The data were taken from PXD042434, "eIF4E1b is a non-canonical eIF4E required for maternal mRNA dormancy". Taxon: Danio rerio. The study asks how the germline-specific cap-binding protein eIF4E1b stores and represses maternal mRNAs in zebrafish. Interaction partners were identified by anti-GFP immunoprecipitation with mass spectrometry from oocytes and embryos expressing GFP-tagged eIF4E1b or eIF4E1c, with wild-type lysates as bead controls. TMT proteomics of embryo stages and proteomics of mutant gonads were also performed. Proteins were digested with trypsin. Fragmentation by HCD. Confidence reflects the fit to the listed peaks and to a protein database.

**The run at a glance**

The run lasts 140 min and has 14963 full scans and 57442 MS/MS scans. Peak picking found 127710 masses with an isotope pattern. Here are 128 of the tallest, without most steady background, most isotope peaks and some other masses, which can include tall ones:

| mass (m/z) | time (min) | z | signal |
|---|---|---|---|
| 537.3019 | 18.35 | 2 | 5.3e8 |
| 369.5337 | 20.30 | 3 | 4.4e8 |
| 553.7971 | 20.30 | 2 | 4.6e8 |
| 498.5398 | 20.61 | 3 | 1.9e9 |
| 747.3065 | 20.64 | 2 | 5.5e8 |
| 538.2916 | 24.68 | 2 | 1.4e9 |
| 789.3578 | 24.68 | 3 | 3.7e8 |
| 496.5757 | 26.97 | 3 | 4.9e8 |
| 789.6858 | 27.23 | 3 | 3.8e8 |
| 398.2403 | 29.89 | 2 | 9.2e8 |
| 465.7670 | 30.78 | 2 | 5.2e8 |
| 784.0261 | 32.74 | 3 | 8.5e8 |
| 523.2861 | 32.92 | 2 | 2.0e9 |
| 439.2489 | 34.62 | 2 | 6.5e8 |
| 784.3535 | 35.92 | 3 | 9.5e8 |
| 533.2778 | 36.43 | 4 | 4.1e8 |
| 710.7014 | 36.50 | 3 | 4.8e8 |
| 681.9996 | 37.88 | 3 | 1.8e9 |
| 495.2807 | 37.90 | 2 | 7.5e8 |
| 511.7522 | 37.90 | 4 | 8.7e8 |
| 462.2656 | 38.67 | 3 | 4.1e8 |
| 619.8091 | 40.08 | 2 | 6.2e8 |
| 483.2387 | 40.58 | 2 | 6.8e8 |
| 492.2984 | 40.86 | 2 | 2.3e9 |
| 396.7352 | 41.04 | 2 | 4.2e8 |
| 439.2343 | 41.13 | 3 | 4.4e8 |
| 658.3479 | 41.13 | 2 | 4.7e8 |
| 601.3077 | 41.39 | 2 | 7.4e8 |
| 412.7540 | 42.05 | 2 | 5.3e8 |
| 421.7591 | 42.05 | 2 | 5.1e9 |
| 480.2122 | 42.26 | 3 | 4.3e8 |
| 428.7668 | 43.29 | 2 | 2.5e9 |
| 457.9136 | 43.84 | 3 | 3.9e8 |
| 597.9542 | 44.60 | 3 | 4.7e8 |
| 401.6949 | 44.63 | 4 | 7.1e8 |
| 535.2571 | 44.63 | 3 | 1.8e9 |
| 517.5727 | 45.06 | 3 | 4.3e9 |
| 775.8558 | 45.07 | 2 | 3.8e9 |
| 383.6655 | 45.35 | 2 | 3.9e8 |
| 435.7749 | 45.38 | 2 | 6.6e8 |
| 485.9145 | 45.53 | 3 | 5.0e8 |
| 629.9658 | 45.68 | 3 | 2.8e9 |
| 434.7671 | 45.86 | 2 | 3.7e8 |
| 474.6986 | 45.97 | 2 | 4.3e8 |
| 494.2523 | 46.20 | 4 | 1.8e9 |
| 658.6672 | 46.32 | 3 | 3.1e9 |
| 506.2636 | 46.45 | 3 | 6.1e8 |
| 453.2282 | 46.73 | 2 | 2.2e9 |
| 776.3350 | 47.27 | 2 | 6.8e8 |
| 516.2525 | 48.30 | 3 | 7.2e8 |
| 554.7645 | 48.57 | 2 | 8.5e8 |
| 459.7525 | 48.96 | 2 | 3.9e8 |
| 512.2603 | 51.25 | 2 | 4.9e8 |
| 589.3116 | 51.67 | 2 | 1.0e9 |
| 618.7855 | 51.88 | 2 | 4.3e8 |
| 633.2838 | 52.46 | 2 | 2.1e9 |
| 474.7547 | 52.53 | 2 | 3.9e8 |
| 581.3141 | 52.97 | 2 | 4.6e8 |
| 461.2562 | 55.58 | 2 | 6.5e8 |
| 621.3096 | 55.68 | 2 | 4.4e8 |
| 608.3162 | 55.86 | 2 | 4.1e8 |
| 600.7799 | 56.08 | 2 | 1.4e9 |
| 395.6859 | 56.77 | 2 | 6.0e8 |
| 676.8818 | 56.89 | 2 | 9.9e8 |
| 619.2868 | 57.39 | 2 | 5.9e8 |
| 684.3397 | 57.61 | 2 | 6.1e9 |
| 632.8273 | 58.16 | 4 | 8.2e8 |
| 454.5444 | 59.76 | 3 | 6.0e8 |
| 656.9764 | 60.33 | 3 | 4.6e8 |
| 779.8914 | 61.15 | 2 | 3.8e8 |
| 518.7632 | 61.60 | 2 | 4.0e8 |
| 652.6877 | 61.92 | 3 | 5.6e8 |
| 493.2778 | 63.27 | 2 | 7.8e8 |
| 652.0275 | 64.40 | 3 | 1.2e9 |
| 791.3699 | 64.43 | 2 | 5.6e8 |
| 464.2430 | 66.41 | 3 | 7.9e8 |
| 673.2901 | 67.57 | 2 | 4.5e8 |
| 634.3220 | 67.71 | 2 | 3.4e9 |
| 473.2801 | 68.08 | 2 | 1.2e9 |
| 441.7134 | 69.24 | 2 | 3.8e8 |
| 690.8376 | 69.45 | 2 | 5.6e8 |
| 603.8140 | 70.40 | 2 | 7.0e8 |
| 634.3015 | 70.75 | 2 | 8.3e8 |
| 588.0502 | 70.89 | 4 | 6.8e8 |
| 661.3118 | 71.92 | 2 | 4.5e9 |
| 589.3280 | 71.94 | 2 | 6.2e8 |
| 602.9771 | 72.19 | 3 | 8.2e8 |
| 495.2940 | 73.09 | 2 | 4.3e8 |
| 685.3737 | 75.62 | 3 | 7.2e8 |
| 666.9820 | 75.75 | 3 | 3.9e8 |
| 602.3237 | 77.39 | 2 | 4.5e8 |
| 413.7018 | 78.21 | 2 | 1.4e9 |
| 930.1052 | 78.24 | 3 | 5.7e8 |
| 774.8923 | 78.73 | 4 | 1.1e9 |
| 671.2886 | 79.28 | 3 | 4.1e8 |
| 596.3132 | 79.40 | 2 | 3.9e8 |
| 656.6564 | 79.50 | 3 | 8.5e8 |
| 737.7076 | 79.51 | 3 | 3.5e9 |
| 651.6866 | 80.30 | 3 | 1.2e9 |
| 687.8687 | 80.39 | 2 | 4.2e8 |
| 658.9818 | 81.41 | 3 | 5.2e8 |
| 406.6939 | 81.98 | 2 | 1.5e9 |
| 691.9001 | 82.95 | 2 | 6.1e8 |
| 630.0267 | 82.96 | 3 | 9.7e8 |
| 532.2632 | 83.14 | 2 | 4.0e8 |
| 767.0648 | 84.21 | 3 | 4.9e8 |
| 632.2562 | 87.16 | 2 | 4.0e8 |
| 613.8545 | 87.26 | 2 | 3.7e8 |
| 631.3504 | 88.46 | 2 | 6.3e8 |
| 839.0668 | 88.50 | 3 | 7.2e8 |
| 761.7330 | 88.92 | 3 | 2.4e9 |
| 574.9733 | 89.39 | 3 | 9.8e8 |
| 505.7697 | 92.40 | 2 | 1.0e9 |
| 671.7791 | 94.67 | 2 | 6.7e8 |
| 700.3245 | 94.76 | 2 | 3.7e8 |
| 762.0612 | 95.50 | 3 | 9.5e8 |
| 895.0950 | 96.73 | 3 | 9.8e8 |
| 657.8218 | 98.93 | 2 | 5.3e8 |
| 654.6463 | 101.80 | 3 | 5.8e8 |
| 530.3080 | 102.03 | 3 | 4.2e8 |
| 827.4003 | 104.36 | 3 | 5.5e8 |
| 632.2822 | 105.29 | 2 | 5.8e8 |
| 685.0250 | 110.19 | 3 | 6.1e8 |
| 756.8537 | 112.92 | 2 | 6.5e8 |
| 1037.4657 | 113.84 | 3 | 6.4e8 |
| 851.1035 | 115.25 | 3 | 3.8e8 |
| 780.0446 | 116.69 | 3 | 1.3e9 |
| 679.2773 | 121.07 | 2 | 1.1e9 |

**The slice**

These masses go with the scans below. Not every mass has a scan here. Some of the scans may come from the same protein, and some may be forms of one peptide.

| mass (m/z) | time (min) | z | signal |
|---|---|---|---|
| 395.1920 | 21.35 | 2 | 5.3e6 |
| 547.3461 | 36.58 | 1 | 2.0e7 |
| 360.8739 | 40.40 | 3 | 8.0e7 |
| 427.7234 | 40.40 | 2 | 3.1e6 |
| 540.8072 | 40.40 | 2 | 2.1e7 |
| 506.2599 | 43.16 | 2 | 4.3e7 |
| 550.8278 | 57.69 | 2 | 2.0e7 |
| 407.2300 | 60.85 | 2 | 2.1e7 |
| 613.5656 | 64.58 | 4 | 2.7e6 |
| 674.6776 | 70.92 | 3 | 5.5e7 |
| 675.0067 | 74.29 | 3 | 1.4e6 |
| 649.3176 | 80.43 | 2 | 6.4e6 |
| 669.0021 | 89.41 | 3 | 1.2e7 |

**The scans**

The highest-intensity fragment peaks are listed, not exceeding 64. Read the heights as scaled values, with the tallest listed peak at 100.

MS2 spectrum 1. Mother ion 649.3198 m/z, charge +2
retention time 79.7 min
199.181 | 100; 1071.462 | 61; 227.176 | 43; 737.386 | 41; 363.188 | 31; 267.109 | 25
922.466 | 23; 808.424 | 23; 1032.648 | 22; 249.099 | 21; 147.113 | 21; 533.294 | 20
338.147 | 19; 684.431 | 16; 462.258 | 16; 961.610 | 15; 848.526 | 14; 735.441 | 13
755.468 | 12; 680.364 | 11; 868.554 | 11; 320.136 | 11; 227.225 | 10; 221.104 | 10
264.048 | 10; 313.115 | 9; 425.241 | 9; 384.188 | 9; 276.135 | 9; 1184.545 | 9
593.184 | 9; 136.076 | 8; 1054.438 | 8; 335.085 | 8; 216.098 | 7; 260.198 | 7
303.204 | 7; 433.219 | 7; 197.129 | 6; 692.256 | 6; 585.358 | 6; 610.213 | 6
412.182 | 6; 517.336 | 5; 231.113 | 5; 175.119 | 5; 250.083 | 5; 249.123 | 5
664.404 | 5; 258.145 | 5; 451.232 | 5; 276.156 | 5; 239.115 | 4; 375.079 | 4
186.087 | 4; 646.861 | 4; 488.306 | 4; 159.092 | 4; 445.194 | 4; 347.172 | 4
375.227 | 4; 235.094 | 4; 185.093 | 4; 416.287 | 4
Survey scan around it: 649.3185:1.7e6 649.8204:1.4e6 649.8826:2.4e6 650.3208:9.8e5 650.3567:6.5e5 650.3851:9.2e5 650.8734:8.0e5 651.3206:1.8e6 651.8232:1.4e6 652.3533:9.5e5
Annotation:
y1 147.113
internal NA 186.087
a2 199.181
b2 227.176
y2-H2O 258.145
internal C[+45.9877]N 264.048
internal AGF 276.135
y2 276.156
internal C[+45.9877]NA 335.085
internal AGFA 347.172
y3 363.188
y4 462.258
y5 533.294
y6 680.364
y7 737.386
y8 808.424
y9 922.466
y10-NH3 1054.438
y10 1071.462
y11 1184.545
Peptide candidates:
  LLC[+45.9877]NAGFAVSEK	fairly confident
From: Tudor domain-containing 6 (tdrd6, F1R237)
Probably co-isolated: EHALLAFTLGVK, charge 2, m/z 649.88; its peaks: b2 267.109, y3 303.204, b3 338.147, y4 416.287, b4 451.232, y5 517.336, y6 664.404, y7 735.441, y8 848.526, y9 961.610, y10 1032.648

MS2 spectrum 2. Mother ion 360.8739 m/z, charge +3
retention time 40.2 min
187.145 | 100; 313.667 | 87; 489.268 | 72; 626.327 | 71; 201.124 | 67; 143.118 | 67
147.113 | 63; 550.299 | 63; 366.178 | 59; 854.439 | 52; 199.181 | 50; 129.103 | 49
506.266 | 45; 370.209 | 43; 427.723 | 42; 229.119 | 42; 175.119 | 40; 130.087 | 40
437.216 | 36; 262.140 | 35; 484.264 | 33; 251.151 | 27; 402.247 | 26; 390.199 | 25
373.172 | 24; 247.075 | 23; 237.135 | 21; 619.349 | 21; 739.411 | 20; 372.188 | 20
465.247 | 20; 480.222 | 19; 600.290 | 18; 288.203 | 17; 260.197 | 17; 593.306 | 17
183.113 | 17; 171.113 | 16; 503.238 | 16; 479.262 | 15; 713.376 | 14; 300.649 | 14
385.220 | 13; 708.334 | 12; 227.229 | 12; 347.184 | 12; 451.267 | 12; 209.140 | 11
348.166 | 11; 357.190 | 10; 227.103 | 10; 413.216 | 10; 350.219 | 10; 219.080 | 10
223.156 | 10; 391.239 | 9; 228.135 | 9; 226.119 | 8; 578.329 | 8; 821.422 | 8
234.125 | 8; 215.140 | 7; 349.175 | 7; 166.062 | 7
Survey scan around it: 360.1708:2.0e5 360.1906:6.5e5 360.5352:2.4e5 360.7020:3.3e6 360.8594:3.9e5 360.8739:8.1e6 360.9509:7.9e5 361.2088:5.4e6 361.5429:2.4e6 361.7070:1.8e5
Annotation:
y1-H2O 129.103
y1-NH3 130.087
y1 147.113
a2 199.181
y2 262.140
y5²⁺ 313.667
internal LHV 350.219
internal DLH 366.178
y6²⁺ 370.209
y3-H2O 372.188
y3-NH3 373.172
y3 390.199
y7²⁺ 427.723
internal DLHV 465.247
internal IDLH 479.262
internal HVQD 480.222
y8²⁺ 484.264
y4 489.268
y5 626.327
y6 739.411
y7 854.439
Peptide candidates:
  IIDLHVQDK	confident
From: Tudor domain-containing 6 (tdrd6, F1R237)

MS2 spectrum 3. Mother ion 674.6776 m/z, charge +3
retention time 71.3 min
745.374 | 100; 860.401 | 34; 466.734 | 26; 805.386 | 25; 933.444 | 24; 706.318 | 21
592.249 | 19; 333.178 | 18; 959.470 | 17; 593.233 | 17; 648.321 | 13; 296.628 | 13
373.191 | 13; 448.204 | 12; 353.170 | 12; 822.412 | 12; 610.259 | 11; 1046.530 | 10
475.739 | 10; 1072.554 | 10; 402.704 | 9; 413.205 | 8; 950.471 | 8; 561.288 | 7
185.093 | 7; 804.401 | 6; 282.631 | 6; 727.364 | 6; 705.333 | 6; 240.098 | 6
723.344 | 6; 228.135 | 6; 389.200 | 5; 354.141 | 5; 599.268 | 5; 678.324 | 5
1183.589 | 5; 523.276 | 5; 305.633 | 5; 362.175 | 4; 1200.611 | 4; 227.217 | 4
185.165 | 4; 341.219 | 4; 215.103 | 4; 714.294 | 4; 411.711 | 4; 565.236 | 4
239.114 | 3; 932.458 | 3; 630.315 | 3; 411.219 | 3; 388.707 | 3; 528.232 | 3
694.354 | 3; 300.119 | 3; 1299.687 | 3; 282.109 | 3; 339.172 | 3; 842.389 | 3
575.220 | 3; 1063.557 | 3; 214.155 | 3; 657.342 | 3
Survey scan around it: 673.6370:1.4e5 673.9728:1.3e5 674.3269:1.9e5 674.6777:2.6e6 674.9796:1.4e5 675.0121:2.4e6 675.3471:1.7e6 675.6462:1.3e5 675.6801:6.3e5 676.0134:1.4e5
Annotation:
internal PS 185.093
internal VD 215.103
internal VQ 228.135
b2-H2O 239.114
b2-NH3 240.098
internal DPS-H2O 282.109
b5-H2O²⁺ 296.628
internal DPS 300.119
b5²⁺ 305.633
y3 333.178
internal IVQ 341.219
b6-H2O²⁺ 353.170
b3-H2O 354.141
b6²⁺ 362.175
y7²⁺ 373.191
b7-H2O²⁺ 402.704
b7²⁺ 411.711
internal DPSL 413.205
y4 448.204
b8-H2O²⁺ 466.734
b8²⁺ 475.739
b9-H2O²⁺ 523.276
y5 561.288
b5-H2O 592.249
b5-NH3 593.233
internal PSLDGE 599.268
b5 610.259
y6-H2O 630.315
y6 648.321
b6-H2O 705.333
b6-NH3 706.318
b6 723.344
y7-H2O 727.364
y7 745.374
b7-H2O 804.401
b7-NH3 805.386
b7 822.412
y8-H2O 842.389
y8 860.401
b8-H2O 932.458
b8-NH3 933.444
b8 950.471
y9 959.470
b9-NH3 1046.530
b9 1063.557
y10 1072.554
y11-NH3 1183.589
y11 1200.611
y12 1299.687
Peptide candidates:
  QQDTHIVQLVDPSLDGEK	confident
From: Tudor domain-containing 6 (tdrd6, F1R237)

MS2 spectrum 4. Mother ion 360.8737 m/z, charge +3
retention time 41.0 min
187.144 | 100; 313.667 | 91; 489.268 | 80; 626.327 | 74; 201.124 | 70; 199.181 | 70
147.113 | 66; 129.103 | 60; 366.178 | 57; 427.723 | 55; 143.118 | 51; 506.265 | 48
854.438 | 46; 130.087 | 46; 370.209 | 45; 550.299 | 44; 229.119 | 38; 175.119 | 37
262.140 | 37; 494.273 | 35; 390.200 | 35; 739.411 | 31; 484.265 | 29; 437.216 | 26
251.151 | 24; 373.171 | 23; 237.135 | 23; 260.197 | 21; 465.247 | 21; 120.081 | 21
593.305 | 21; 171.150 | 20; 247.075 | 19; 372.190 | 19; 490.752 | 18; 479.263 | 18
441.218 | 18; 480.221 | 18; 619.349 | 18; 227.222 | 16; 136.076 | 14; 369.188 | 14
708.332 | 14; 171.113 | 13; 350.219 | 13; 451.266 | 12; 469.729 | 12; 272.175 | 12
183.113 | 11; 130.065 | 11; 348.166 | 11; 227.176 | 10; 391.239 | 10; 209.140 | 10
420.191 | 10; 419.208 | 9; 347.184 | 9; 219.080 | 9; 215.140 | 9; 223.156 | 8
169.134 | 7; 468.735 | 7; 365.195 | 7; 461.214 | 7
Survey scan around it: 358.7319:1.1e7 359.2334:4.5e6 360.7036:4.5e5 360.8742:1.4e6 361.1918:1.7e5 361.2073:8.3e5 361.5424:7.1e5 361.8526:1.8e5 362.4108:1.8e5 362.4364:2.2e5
Same precursor as scan 2. Recurring here: scan 2's y4, y5, y5²⁺, y6, y6²⁺, y7, y7²⁺ and y8²⁺.
Annotation:
y1-H2O 129.103
y1-NH3 130.087
y1 147.113
a2 199.181
internal ID-CO 201.124
internal HV-CO 209.140
internal LH-CO 223.156
b2 227.176
internal ID 229.119
internal HV 237.135
internal LH 251.151
y2 262.140
y5²⁺ 313.667
internal LHV 350.219
internal HVQ 365.195
internal DLH 366.178
y6²⁺ 370.209
y3-H2O 372.190
y3-NH3 373.171
y3 390.200
y7-NH3²⁺ 419.208
y7²⁺ 427.723
internal DLHV 465.247
internal IDLH 479.263
internal HVQD 480.221
y8²⁺ 484.265
y4 489.268
y5 626.327
y6 739.411
y7 854.438
Peptide candidates:
  IIDLHVQDK	confident
From: Tudor domain-containing 6 (tdrd6, F1R237)

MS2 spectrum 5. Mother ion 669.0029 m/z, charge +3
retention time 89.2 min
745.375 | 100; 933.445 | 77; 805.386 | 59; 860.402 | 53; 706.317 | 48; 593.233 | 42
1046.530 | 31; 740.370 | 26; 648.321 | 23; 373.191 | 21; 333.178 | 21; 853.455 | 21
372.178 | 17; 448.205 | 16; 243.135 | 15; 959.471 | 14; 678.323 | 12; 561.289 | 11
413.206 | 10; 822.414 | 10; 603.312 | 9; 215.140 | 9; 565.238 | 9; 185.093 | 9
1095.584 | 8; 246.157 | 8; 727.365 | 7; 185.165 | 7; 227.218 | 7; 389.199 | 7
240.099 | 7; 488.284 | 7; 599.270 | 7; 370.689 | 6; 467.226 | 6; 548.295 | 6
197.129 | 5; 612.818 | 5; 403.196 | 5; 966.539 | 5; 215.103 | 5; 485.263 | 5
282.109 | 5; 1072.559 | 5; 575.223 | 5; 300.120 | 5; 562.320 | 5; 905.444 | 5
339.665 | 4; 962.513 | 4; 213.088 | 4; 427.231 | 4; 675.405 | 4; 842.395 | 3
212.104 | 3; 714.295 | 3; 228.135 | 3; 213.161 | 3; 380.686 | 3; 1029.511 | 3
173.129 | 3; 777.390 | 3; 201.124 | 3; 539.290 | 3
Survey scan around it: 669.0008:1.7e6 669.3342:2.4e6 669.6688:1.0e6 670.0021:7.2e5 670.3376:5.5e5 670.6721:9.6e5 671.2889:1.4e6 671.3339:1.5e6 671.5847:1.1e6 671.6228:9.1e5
Against scan 3, this peptide measures about 17.02 Da lighter. Shared peaks include scan 3's y4, y5, y6, y7, y7²⁺, y8, y9 and y10. Moved by the same mass, divided by the ion's charge: scan 3's b5 to 593.233, b6 to 706.317, b7 to 805.386, b7²⁺ to 403.196, b8 to 933.445.
Annotation:
internal SL-CO 173.129
internal PS 185.093
internal IV-CO 185.165
internal SL 201.124
a2 212.104
internal DP 213.088
internal IV 213.161
internal VD 215.103
internal VQ 228.135
b2 240.099
internal DPS-H2O 282.109
internal DPS 300.120
y3 333.178
y7²⁺ 373.191
b7²⁺ 403.196
internal DPSL 413.206
y4 448.205
b8²⁺ 467.226
y5 561.289
a5 565.238
b5-H2O 575.223
b5 593.233
internal PSLDGE 599.270
y6 648.321
a6 678.323
b6 706.317
y7-H2O 727.365
y7 745.375
a7 777.390
b7 805.386
y8-H2O 842.395
y8 860.402
a8 905.444
b8 933.445
y9 959.471
b9-NH3 1029.511
b9 1046.530
y10 1072.559
Peptide candidates:
  [Gln->pyro-Glu]-QQDTHIVQLVDPSLDGEK	confident
From: Tudor domain-containing 6 (tdrd6, F1R237)

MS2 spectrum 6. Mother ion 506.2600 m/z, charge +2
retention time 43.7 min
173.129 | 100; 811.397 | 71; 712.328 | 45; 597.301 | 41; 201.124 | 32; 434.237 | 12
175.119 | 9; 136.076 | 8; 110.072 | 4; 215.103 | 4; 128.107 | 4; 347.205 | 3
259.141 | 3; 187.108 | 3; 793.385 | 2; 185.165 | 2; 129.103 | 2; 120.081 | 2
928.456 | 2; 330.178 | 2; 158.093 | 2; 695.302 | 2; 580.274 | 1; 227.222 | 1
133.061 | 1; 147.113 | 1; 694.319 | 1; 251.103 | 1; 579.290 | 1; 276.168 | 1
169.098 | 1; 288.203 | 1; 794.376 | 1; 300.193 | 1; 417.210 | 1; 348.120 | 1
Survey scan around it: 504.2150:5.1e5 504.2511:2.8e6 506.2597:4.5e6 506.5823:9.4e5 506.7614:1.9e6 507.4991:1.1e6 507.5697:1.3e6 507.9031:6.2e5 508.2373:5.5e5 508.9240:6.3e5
Annotation:
imm Y 136.076
y1-NH3 158.093
a2 173.129
y1 175.119
internal VD-CO 187.108
b2 201.124
internal VD 215.103
internal YS 251.103
y2-NH3 259.141
y2 276.168
b3 300.193
y3-NH3 330.178
y3 347.205
y4-NH3 417.210
y4 434.237
y5-H2O 579.290
y5-NH3 580.274
y5 597.301
y6-H2O 694.319
y6-NH3 695.302
y6 712.328
y7-H2O 793.385
y7-NH3 794.376
y7 811.397
Peptide candidates:
  SIVDYSATR	confident
From: Tudor domain-containing 6 (tdrd6, F1R237)

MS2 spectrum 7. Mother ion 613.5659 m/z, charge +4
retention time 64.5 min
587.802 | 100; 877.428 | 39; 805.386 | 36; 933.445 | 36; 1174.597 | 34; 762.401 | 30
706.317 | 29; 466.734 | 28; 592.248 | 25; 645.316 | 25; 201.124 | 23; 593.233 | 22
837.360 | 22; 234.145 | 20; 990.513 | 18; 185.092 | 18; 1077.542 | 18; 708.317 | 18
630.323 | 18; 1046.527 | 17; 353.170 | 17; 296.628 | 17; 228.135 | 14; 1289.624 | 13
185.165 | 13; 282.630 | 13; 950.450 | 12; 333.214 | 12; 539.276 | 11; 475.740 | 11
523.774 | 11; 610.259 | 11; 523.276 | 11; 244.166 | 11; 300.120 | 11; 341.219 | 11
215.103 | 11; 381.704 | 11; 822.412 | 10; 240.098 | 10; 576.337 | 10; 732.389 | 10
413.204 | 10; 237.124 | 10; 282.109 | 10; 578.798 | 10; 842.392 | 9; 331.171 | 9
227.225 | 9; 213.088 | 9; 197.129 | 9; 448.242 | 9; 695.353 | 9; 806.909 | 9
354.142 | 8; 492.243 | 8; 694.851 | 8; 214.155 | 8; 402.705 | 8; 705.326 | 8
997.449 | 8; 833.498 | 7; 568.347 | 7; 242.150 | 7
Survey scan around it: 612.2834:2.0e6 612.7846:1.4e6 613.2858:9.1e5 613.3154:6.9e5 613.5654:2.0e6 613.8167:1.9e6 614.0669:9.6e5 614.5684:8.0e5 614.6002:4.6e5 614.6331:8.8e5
Compared with scan 3, this peptide measures about 429.22 Da heavier. The peaks in common include that scan's b5, b7 and b8²⁺. Moved by the same mass: scan 3's y3 to 762.401 (y7 here), y4 to 877.428 (y8 here), y5 to 990.513 (y9 here), y6 to 1077.542 (y10 here), y7 to 1174.597 (y11 here).
Annotation:
internal PS 185.092
internal SL 201.124
internal DP 213.088
internal QL-CO 214.155
internal VD 215.103
internal VQ 228.135
y2 234.145
b2-NH3 240.098
internal QL 242.150
internal DPS-H2O 282.109
b5-H2O²⁺ 296.628
internal DPS 300.120
y3 333.214
internal IVQ 341.219
b6-H2O²⁺ 353.170
b3-H2O 354.142
y7²⁺ 381.704
b7-H2O²⁺ 402.705
internal DPSL 413.204
y4 448.242
b8-H2O²⁺ 466.734
b8²⁺ 475.740
b9-H2O²⁺ 523.276
b9-H2O²⁺ 13C 523.774
y10²⁺ 539.276
y5 576.337
y11-H2O²⁺ 578.798
y11²⁺ 587.802
b5-H2O 592.248
b5-NH3 593.233
b5 610.259
b11-H2O²⁺ 630.323
y12²⁺ 645.316
y13²⁺ 694.851
y13²⁺ 13C 695.353
b6-NH3 706.317
y7 762.401
b7-NH3 805.386
y15-NH3²⁺ 806.909
b7 822.412
y8 877.428
b8-NH3 933.445
y9 990.513
b9-NH3 1046.527
y10 1077.542
y11 1174.597
y12 1289.624
Peptide candidates:
  QQDTHIVQLVDPSLDGEKDVSK	confident
From: Tudor domain-containing 6 (tdrd6, F1R237)

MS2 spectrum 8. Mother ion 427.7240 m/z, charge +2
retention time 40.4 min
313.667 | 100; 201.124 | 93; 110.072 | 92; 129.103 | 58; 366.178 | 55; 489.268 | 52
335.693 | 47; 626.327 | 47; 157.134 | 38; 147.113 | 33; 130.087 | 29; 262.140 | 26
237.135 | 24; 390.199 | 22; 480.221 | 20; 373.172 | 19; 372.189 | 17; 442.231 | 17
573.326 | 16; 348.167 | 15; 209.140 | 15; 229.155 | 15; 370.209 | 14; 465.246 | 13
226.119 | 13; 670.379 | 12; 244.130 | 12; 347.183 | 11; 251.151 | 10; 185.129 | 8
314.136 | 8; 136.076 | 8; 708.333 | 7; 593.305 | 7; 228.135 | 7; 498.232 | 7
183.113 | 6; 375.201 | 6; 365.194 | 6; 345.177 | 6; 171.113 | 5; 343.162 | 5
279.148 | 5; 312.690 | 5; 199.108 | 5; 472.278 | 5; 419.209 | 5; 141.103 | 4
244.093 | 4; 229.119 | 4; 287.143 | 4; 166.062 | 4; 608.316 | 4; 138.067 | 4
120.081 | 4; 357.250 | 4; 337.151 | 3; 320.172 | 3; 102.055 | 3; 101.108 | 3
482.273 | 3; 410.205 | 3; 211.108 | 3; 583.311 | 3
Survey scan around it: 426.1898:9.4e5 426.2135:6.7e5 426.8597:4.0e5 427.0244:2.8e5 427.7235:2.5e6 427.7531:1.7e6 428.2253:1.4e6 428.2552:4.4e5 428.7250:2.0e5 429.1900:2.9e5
Against scan 4, the neutral mass is about 226.17 Da lighter. The two peak together, so the shorter may have broken off the longer in the ion source. Shared peaks include that scan's y1, y2, y3, y4, y5, y5²⁺ and y6²⁺.
Annotation:
imm K 101.108
imm H 110.072
y1-H2O 129.103
y1-NH3 130.087
y1 147.113
a2 201.124
internal HV-CO 209.140
b2-H2O 211.108
internal VQ 228.135
b2 229.119
internal HV 237.135
internal QD 244.093
y2-H2O 244.130
internal LH 251.151
y2 262.140
y5²⁺ 313.667
internal VQD 343.162
b3-H2O 348.167
internal HVQ 365.194
b3 366.178
y6²⁺ 370.209
y3-H2O 372.189
y3-NH3 373.172
y3 390.199
prec-NH3²⁺ 419.209
b4 465.246
internal HVQD 480.221
y4 489.268
b5 593.305
y5-H2O 608.316
y5 626.327
b6 708.333
Peptide candidates:
  DLHVQDK	confident
From: Tudor domain-containing 6 (tdrd6, F1R237)

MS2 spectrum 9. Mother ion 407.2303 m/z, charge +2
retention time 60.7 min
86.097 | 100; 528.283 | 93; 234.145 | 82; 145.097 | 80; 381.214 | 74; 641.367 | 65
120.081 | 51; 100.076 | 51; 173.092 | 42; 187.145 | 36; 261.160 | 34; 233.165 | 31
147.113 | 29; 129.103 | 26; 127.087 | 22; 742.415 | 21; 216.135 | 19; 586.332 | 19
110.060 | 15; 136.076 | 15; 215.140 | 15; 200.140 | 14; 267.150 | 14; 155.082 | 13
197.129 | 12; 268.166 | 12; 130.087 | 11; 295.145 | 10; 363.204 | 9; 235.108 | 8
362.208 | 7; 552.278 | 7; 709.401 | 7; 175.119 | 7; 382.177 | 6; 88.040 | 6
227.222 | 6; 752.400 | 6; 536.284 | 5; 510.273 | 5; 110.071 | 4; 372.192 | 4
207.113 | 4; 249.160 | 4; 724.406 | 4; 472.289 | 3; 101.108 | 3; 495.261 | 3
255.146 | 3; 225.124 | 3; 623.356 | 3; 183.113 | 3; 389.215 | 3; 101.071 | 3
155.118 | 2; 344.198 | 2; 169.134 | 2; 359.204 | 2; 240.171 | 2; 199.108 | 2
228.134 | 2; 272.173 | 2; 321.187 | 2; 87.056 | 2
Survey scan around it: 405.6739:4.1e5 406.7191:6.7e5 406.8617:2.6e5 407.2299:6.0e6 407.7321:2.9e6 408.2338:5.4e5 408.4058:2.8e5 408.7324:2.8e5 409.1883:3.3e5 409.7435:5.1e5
Annotation:
imm L/I 86.097
imm K 101.108
imm F 120.081
y1-H2O 129.103
y1-NH3 130.087
a2 145.097
y1 147.113
b2-H2O 155.082
b2 173.092
internal TL-CO 187.145
internal TL-H2O 197.129
internal FS-CO 207.113
internal TL 215.140
y2-H2O 216.135
internal LF-CO 233.165
y2 234.145
internal FS 235.108
internal LF 261.160
internal FF-CO 267.150
b3-H2O 268.166
internal FF 295.145
y5²⁺ 321.187
internal TLF-H2O 344.198
internal TLF 362.208
y3-H2O 363.204
y3 381.214
internal FFS 382.177
internal LFFS 495.261
y4-H2O 510.273
y4 528.283
y5-H2O 623.356
y5 641.367
y6-H2O 724.406
y6 742.415
Peptide candidates:
  ATLFFSK	confident
From: Tudor domain-containing 6 (tdrd6, F1R237)

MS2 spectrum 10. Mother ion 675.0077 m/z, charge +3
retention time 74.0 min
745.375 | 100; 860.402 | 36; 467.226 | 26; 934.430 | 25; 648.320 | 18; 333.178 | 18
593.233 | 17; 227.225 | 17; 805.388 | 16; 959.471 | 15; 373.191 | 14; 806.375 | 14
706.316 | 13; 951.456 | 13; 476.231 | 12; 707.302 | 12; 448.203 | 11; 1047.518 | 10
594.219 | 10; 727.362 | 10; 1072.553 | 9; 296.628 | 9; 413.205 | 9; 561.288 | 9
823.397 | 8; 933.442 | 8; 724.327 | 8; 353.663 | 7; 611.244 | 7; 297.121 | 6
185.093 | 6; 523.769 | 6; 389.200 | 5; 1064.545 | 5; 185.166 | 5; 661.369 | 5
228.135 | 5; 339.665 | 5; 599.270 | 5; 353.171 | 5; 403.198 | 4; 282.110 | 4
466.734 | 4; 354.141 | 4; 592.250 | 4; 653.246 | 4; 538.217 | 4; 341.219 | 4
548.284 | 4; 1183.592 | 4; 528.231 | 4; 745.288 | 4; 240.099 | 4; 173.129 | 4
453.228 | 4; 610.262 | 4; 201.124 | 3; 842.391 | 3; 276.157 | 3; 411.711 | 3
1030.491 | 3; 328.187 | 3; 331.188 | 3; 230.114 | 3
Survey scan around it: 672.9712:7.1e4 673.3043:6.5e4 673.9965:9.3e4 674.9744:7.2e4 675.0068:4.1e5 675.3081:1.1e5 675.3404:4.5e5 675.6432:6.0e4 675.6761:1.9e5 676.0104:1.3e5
Relative to scan 3, the neutral mass is about 0.99 Da heavier. The peaks in common include scan 3's y4, y5, y6, y7, y7²⁺, y8, y9 and y10. Shifted by that mass, divided by the ion's charge: scan 3's b5 to 611.244, b6 to 724.327, b7 to 823.397, b8 to 951.456, b8²⁺ to 476.231.
Annotation:
internal SL-CO 173.129
internal PS 185.093
internal SL 201.124
internal VQ 228.135
a2 230.114
b2-H2O 240.099
y2 276.157
b5-H2O²⁺ 297.121
internal LVD 328.187
y3 333.178
internal IVQ 341.219
b6-H2O²⁺ 353.663
internal DTH 354.141
y7²⁺ 373.191
b7-H2O²⁺ 403.198
internal DPSL 413.205
y4 448.203
b8-H2O²⁺ 467.226
b8²⁺ 476.231
b9-H2O²⁺ 523.769
y5 561.288
b5-H2O 593.233
b5-NH3 594.219
internal PSLDGE 599.270
b5 611.244
y6 648.320
b6-H2O 706.316
b6-NH3 707.302
b6 724.327
y7-H2O 727.362
y7 745.375
b7-H2O 805.388
b7-NH3 806.375
b7 823.397
y8-H2O 842.391
y8 860.402
b8-H2O 933.442
b8-NH3 934.430
b8 951.456
y9 959.471
b9-NH3 1047.518
b9 1064.545
y10 1072.553
y11-NH3 1183.592
Peptide candidates:
  QQ[Deamidated]DTHIVQLVDPSLDGEK	leaning
From: Tudor domain-containing 6 (tdrd6, F1R237), if the peptide is right

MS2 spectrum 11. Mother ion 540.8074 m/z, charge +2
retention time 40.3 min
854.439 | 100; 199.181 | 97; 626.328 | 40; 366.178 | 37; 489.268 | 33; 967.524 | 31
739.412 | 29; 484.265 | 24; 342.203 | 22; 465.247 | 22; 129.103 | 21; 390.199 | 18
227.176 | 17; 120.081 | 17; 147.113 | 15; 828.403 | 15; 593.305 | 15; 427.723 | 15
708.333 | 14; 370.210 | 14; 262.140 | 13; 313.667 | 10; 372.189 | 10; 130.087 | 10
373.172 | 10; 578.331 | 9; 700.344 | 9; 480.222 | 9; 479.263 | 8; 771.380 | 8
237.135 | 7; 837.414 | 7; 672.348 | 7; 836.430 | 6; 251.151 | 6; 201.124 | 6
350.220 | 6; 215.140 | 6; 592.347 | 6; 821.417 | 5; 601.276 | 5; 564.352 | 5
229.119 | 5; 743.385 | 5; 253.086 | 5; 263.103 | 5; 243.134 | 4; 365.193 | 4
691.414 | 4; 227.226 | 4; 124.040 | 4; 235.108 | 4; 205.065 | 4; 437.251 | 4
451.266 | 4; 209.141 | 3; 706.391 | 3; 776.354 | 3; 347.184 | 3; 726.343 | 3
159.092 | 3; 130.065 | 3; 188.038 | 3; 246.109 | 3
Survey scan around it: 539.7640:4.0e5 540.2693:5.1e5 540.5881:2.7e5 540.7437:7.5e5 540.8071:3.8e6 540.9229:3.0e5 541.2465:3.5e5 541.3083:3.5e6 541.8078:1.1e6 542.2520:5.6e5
Same neutral mass as scan 2, at another charge and at about the same time. Recurring here: scan 2's y4, y5, y5²⁺, y6, y6²⁺, y7, y7²⁺ and y8²⁺.
Annotation:
y1-H2O 129.103
y1-NH3 130.087
y1 147.113
a2 199.181
internal ID-CO 201.124
internal HV-CO 209.141
b2 227.176
internal ID 229.119
internal HV 237.135
internal LH 251.151
y2 262.140
y5²⁺ 313.667
b3 342.203
internal LHV 350.220
internal HVQ 365.193
internal DLH 366.178
y6²⁺ 370.210
y3-H2O 372.189
y3-NH3 373.172
y3 390.199
y7²⁺ 427.723
internal DLHV 465.247
internal IDLH 479.263
internal HVQD 480.222
y8²⁺ 484.265
y4 489.268
a5 564.352
b5 592.347
y5 626.328
b6 691.414
y6 739.412
y7-H2O 836.430
y7-NH3 837.414
y7 854.439
y8 967.524
Peptide candidates:
  IIDLHVQDK	confident
From: Tudor domain-containing 6 (tdrd6, F1R237)

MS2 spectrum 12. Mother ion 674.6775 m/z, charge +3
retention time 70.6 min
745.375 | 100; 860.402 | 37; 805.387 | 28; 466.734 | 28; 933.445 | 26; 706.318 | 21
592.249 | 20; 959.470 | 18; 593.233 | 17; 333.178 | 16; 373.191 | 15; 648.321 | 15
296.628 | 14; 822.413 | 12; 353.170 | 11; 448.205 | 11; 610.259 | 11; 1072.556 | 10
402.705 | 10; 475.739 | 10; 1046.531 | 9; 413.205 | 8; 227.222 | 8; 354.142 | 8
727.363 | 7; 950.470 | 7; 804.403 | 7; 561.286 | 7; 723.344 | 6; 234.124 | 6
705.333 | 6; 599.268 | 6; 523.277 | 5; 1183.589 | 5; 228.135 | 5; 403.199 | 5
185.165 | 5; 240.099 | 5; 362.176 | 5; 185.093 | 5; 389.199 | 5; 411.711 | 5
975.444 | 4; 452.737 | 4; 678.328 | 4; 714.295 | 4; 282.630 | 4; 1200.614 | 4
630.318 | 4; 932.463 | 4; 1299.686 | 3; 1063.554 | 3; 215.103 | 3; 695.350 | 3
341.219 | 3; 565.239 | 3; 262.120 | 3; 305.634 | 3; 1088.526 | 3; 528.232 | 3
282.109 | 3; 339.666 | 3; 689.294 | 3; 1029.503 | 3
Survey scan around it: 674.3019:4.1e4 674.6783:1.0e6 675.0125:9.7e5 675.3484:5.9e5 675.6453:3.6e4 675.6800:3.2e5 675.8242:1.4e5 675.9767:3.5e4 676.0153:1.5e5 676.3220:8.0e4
The same precursor as scan 3. Shared peaks include that scan's y6, y7, y7²⁺, y8, y9, y10, y11 and y12.
Annotation:
internal PS 185.093
internal VD 215.103
internal VQ 228.135
b2-NH3 240.099
b5-H2O²⁺ 296.628
b5²⁺ 305.634
y3 333.178
internal IVQ 341.219
b6-H2O²⁺ 353.170
b3-H2O 354.142
b6²⁺ 362.176
y7²⁺ 373.191
b7-H2O²⁺ 402.705
b7-NH3²⁺ 403.199
b7²⁺ 411.711
internal DPSL 413.205
y4 448.205
b8-H2O²⁺ 466.734
b8²⁺ 475.739
b9-H2O²⁺ 523.277
y5 561.286
b5-H2O 592.249
b5-NH3 593.233
internal PSLDGE 599.268
b5 610.259
y6 648.321
a6 695.350
b6-H2O 705.333
b6-NH3 706.318
b6 723.344
y7-H2O 727.363
y7 745.375
b7-H2O 804.403
b7-NH3 805.387
b7 822.413
y8 860.402
b8-H2O 932.463
b8-NH3 933.445
b8 950.470
y9 959.470
b9-NH3 1046.531
b9 1063.554
y10 1072.556
y11-NH3 1183.589
y11 1200.614
y12 1299.686
Peptide candidates:
  QQDTHIVQLVDPSLDGEK	confident
From: Tudor domain-containing 6 (tdrd6, F1R237)

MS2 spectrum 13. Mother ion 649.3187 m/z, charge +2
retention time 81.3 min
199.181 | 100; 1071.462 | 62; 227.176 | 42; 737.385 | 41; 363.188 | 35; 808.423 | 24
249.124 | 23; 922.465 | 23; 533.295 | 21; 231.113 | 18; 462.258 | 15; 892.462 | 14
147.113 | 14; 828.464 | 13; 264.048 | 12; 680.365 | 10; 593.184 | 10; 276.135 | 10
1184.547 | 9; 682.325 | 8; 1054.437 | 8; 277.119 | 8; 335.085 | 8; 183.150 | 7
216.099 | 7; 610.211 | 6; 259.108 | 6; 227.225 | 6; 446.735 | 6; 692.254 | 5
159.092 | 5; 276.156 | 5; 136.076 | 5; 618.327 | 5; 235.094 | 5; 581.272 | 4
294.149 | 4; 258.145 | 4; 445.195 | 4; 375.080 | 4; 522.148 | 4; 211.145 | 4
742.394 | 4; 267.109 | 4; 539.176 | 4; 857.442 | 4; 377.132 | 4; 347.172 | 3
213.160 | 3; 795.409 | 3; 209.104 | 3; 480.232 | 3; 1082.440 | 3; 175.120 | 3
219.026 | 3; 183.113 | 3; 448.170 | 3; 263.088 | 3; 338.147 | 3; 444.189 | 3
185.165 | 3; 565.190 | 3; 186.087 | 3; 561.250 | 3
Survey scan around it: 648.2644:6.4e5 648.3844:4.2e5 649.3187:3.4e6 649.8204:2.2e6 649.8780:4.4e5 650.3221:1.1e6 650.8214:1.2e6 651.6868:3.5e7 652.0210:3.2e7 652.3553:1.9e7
Same precursor as scan 1, but 2 min later. Recurring here: scan 1's y4, y5, y6, y7, y8, y9, y10 and y11.
Annotation:
y1 147.113
internal NA 186.087
a2 199.181
b2 227.176
internal LC[+45.9877]-CO 235.094
y2-H2O 258.145
internal LC[+45.9877] 263.088
internal C[+45.9877]N 264.048
internal AGF 276.135
y2 276.156
internal C[+45.9877]NA 335.085
internal AGFA 347.172
y3 363.188
internal LC[+45.9877]N 377.132
internal LC[+45.9877]NA 448.170
y4 462.258
y5 533.295
b5 561.250
y6 680.365
y7 737.385
y8 808.423
y9 922.465
y10-NH3 1054.437
y10 1071.462
y11 1184.547
Peptide candidates:
  LLC[+45.9877]NAGFAVSEK	fairly confident
From: Tudor domain-containing 6 (tdrd6, F1R237)

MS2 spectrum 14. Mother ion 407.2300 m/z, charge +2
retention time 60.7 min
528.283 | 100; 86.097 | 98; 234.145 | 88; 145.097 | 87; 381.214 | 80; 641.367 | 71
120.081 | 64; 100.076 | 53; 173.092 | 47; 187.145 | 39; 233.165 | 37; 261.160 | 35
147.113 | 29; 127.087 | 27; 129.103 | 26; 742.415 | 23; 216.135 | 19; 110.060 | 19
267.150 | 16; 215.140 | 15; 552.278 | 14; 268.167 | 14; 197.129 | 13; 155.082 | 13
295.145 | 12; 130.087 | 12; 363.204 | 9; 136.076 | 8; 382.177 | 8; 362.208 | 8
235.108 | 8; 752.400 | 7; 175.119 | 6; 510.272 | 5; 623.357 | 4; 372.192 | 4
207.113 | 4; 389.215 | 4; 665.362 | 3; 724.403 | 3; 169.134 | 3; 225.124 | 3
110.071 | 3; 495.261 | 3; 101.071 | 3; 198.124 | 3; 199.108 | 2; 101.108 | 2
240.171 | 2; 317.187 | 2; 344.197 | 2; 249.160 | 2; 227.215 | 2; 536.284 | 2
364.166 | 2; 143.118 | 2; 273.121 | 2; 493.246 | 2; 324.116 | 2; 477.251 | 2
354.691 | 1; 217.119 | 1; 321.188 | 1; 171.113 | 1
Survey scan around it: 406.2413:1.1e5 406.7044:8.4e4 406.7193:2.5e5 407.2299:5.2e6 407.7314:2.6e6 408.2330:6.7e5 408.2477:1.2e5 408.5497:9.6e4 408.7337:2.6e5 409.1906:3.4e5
The same precursor as scan 9 and at about the same time. The peaks in common include scan 9's b2, y1, y2, y3, y4, y5, y5²⁺ and y6.
Annotation:
imm L/I 86.097
imm K 101.108
imm F 120.081
y1-H2O 129.103
y1-NH3 130.087
a2 145.097
y1 147.113
b2-H2O 155.082
b2 173.092
internal TL-CO 187.145
internal TL-H2O 197.129
internal FS-CO 207.113
internal TL 215.140
y2-H2O 216.135
y2-NH3 217.119
internal LF-CO 233.165
y2 234.145
internal FS 235.108
internal LF 261.160
internal FF-CO 267.150
b3-H2O 268.167
internal FF 295.145
y5²⁺ 321.188
internal TLF-H2O 344.197
internal TLF 362.208
y3-H2O 363.204
internal FFS-H2O 364.166
y3 381.214
internal FFS 382.177
internal LFFS 495.261
y4-H2O 510.272
y4 528.283
y5-H2O 623.357
y5 641.367
y6-H2O 724.403
y6 742.415
Peptide candidates:
  ATLFFSK	confident
From: Tudor domain-containing 6 (tdrd6, F1R237)

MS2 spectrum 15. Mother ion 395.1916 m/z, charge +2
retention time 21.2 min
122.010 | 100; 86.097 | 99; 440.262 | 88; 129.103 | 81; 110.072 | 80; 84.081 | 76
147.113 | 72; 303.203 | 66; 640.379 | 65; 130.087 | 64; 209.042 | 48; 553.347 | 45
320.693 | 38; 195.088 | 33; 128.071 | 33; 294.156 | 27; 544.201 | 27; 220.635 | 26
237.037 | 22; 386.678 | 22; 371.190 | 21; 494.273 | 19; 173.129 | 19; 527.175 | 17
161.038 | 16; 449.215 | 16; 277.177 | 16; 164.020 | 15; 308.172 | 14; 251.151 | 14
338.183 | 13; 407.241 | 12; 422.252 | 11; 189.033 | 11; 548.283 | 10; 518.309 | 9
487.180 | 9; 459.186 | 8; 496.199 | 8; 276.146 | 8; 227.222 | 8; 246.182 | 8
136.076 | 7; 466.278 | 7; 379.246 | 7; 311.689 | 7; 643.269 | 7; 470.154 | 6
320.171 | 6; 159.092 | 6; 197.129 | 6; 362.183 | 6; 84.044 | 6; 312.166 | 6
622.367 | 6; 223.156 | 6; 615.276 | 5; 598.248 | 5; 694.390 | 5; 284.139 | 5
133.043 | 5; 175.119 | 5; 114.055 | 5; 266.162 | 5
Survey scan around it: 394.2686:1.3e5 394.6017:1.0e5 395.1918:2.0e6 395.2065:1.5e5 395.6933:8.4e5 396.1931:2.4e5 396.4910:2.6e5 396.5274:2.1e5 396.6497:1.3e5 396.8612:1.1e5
Annotation:
imm K-NH3 84.081
imm L/I 86.097
imm H 110.072
a1 122.010
y1-H2O 129.103
y1-NH3 130.087
y1 147.113
internal HG 195.088
a2 209.042
y4²⁺ 220.635
internal LH-CO 223.156
b2 237.037
y2 246.182
internal LH 251.151
y5²⁺ 277.177
internal HGV 294.156
y3 303.203
internal LHG 308.172
y6-H2O²⁺ 311.689
internal SLH-H2O 320.171
y6²⁺ 320.693
internal SLH 338.183
prec-NH3²⁺ 386.678
internal LHGV 407.241
y4-H2O 422.252
y4 440.262
a4 459.186
b4 487.180
b5 544.201
y5 553.347
a6 615.276
y6-H2O 622.367
y6 640.379
b6 643.269
Peptide candidates:
  C[+45.9877]SLHGVK	fairly confident
From: Tudor domain-containing 6 (tdrd6, F1R237)

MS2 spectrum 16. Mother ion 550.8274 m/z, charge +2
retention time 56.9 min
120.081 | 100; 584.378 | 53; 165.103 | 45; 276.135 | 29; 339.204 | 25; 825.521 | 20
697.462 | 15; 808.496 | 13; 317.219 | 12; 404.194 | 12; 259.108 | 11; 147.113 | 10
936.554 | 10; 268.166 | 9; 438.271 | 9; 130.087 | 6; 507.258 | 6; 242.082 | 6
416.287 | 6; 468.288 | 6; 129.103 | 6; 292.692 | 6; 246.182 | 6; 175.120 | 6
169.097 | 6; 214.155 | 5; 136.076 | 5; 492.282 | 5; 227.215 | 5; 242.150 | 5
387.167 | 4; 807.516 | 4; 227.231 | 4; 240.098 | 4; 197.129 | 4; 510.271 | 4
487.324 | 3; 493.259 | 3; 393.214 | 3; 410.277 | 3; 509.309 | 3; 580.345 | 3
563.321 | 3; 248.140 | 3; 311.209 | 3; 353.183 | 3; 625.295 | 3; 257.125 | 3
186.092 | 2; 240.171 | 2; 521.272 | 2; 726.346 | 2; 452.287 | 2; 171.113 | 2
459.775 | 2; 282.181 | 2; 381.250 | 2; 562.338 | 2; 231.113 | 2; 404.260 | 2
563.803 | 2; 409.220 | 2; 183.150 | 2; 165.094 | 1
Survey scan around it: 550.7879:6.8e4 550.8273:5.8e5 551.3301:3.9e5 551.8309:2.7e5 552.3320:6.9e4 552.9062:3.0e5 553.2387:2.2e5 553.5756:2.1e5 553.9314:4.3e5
Annotation:
imm F 120.081
y1-H2O 129.103
y1-NH3 130.087
y1 147.113
internal PA 169.097
internal AV 171.113
internal QL-CO 214.155
internal QL 242.150
y2 246.182
a2 248.140
internal QQ 257.125
b2-NH3 259.108
internal PAV 268.166
b2 276.135
internal LPA 282.181
y6²⁺ 292.692
y3 317.219
internal QLP 339.204
internal LPAV 381.250
b3-NH3 387.167
b3 404.194
y4 416.287
internal PAVAV 438.271
y5 487.324
y6 584.378
y7 697.462
y8-NH3 808.496
y8 825.521
y9-NH3 936.554
Peptide candidates:
  FQQLPAVAVK	confident
From: Tudor domain-containing 6 (tdrd6, F1R237)

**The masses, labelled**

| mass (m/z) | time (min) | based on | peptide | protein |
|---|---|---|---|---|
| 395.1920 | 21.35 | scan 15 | C[+45.9877]SLHGVK | tdrd6 |
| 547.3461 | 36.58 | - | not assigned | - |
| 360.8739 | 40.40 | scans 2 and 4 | IIDLHVQDK | tdrd6 |
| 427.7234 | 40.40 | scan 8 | DLHVQDK | tdrd6 |
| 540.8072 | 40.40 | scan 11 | IIDLHVQDK | tdrd6 |
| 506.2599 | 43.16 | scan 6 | SIVDYSATR | tdrd6 |
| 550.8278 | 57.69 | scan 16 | FQQLPAVAVK | tdrd6 |
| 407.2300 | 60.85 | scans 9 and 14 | ATLFFSK | tdrd6 |
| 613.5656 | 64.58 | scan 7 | QQDTHIVQLVDPSLDGEKDVSK | tdrd6 |
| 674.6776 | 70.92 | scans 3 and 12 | QQDTHIVQLVDPSLDGEK | tdrd6 |
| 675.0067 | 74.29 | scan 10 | QQ[Deamidated]DTHIVQLVDPSLDGEK (uncertain) | tdrd6, if the peptide is right |
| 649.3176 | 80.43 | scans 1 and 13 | LLC[+45.9877]NAGFAVSEK | tdrd6 |
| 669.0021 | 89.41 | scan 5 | [Gln->pyro-Glu]-QQDTHIVQLVDPSLDGEK | tdrd6 |

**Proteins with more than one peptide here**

- Scans 1, 2, 3, 4, 5, 6, 7, 8, 9, 11, 12, 13, 14, 15 and 16: 9 peptides of Tudor domain-containing 6 (tdrd6, F1R237). These scans cover residues 581-597, 607-613 and 619-670 of its 2117 residues. Scan 10 may belong here too.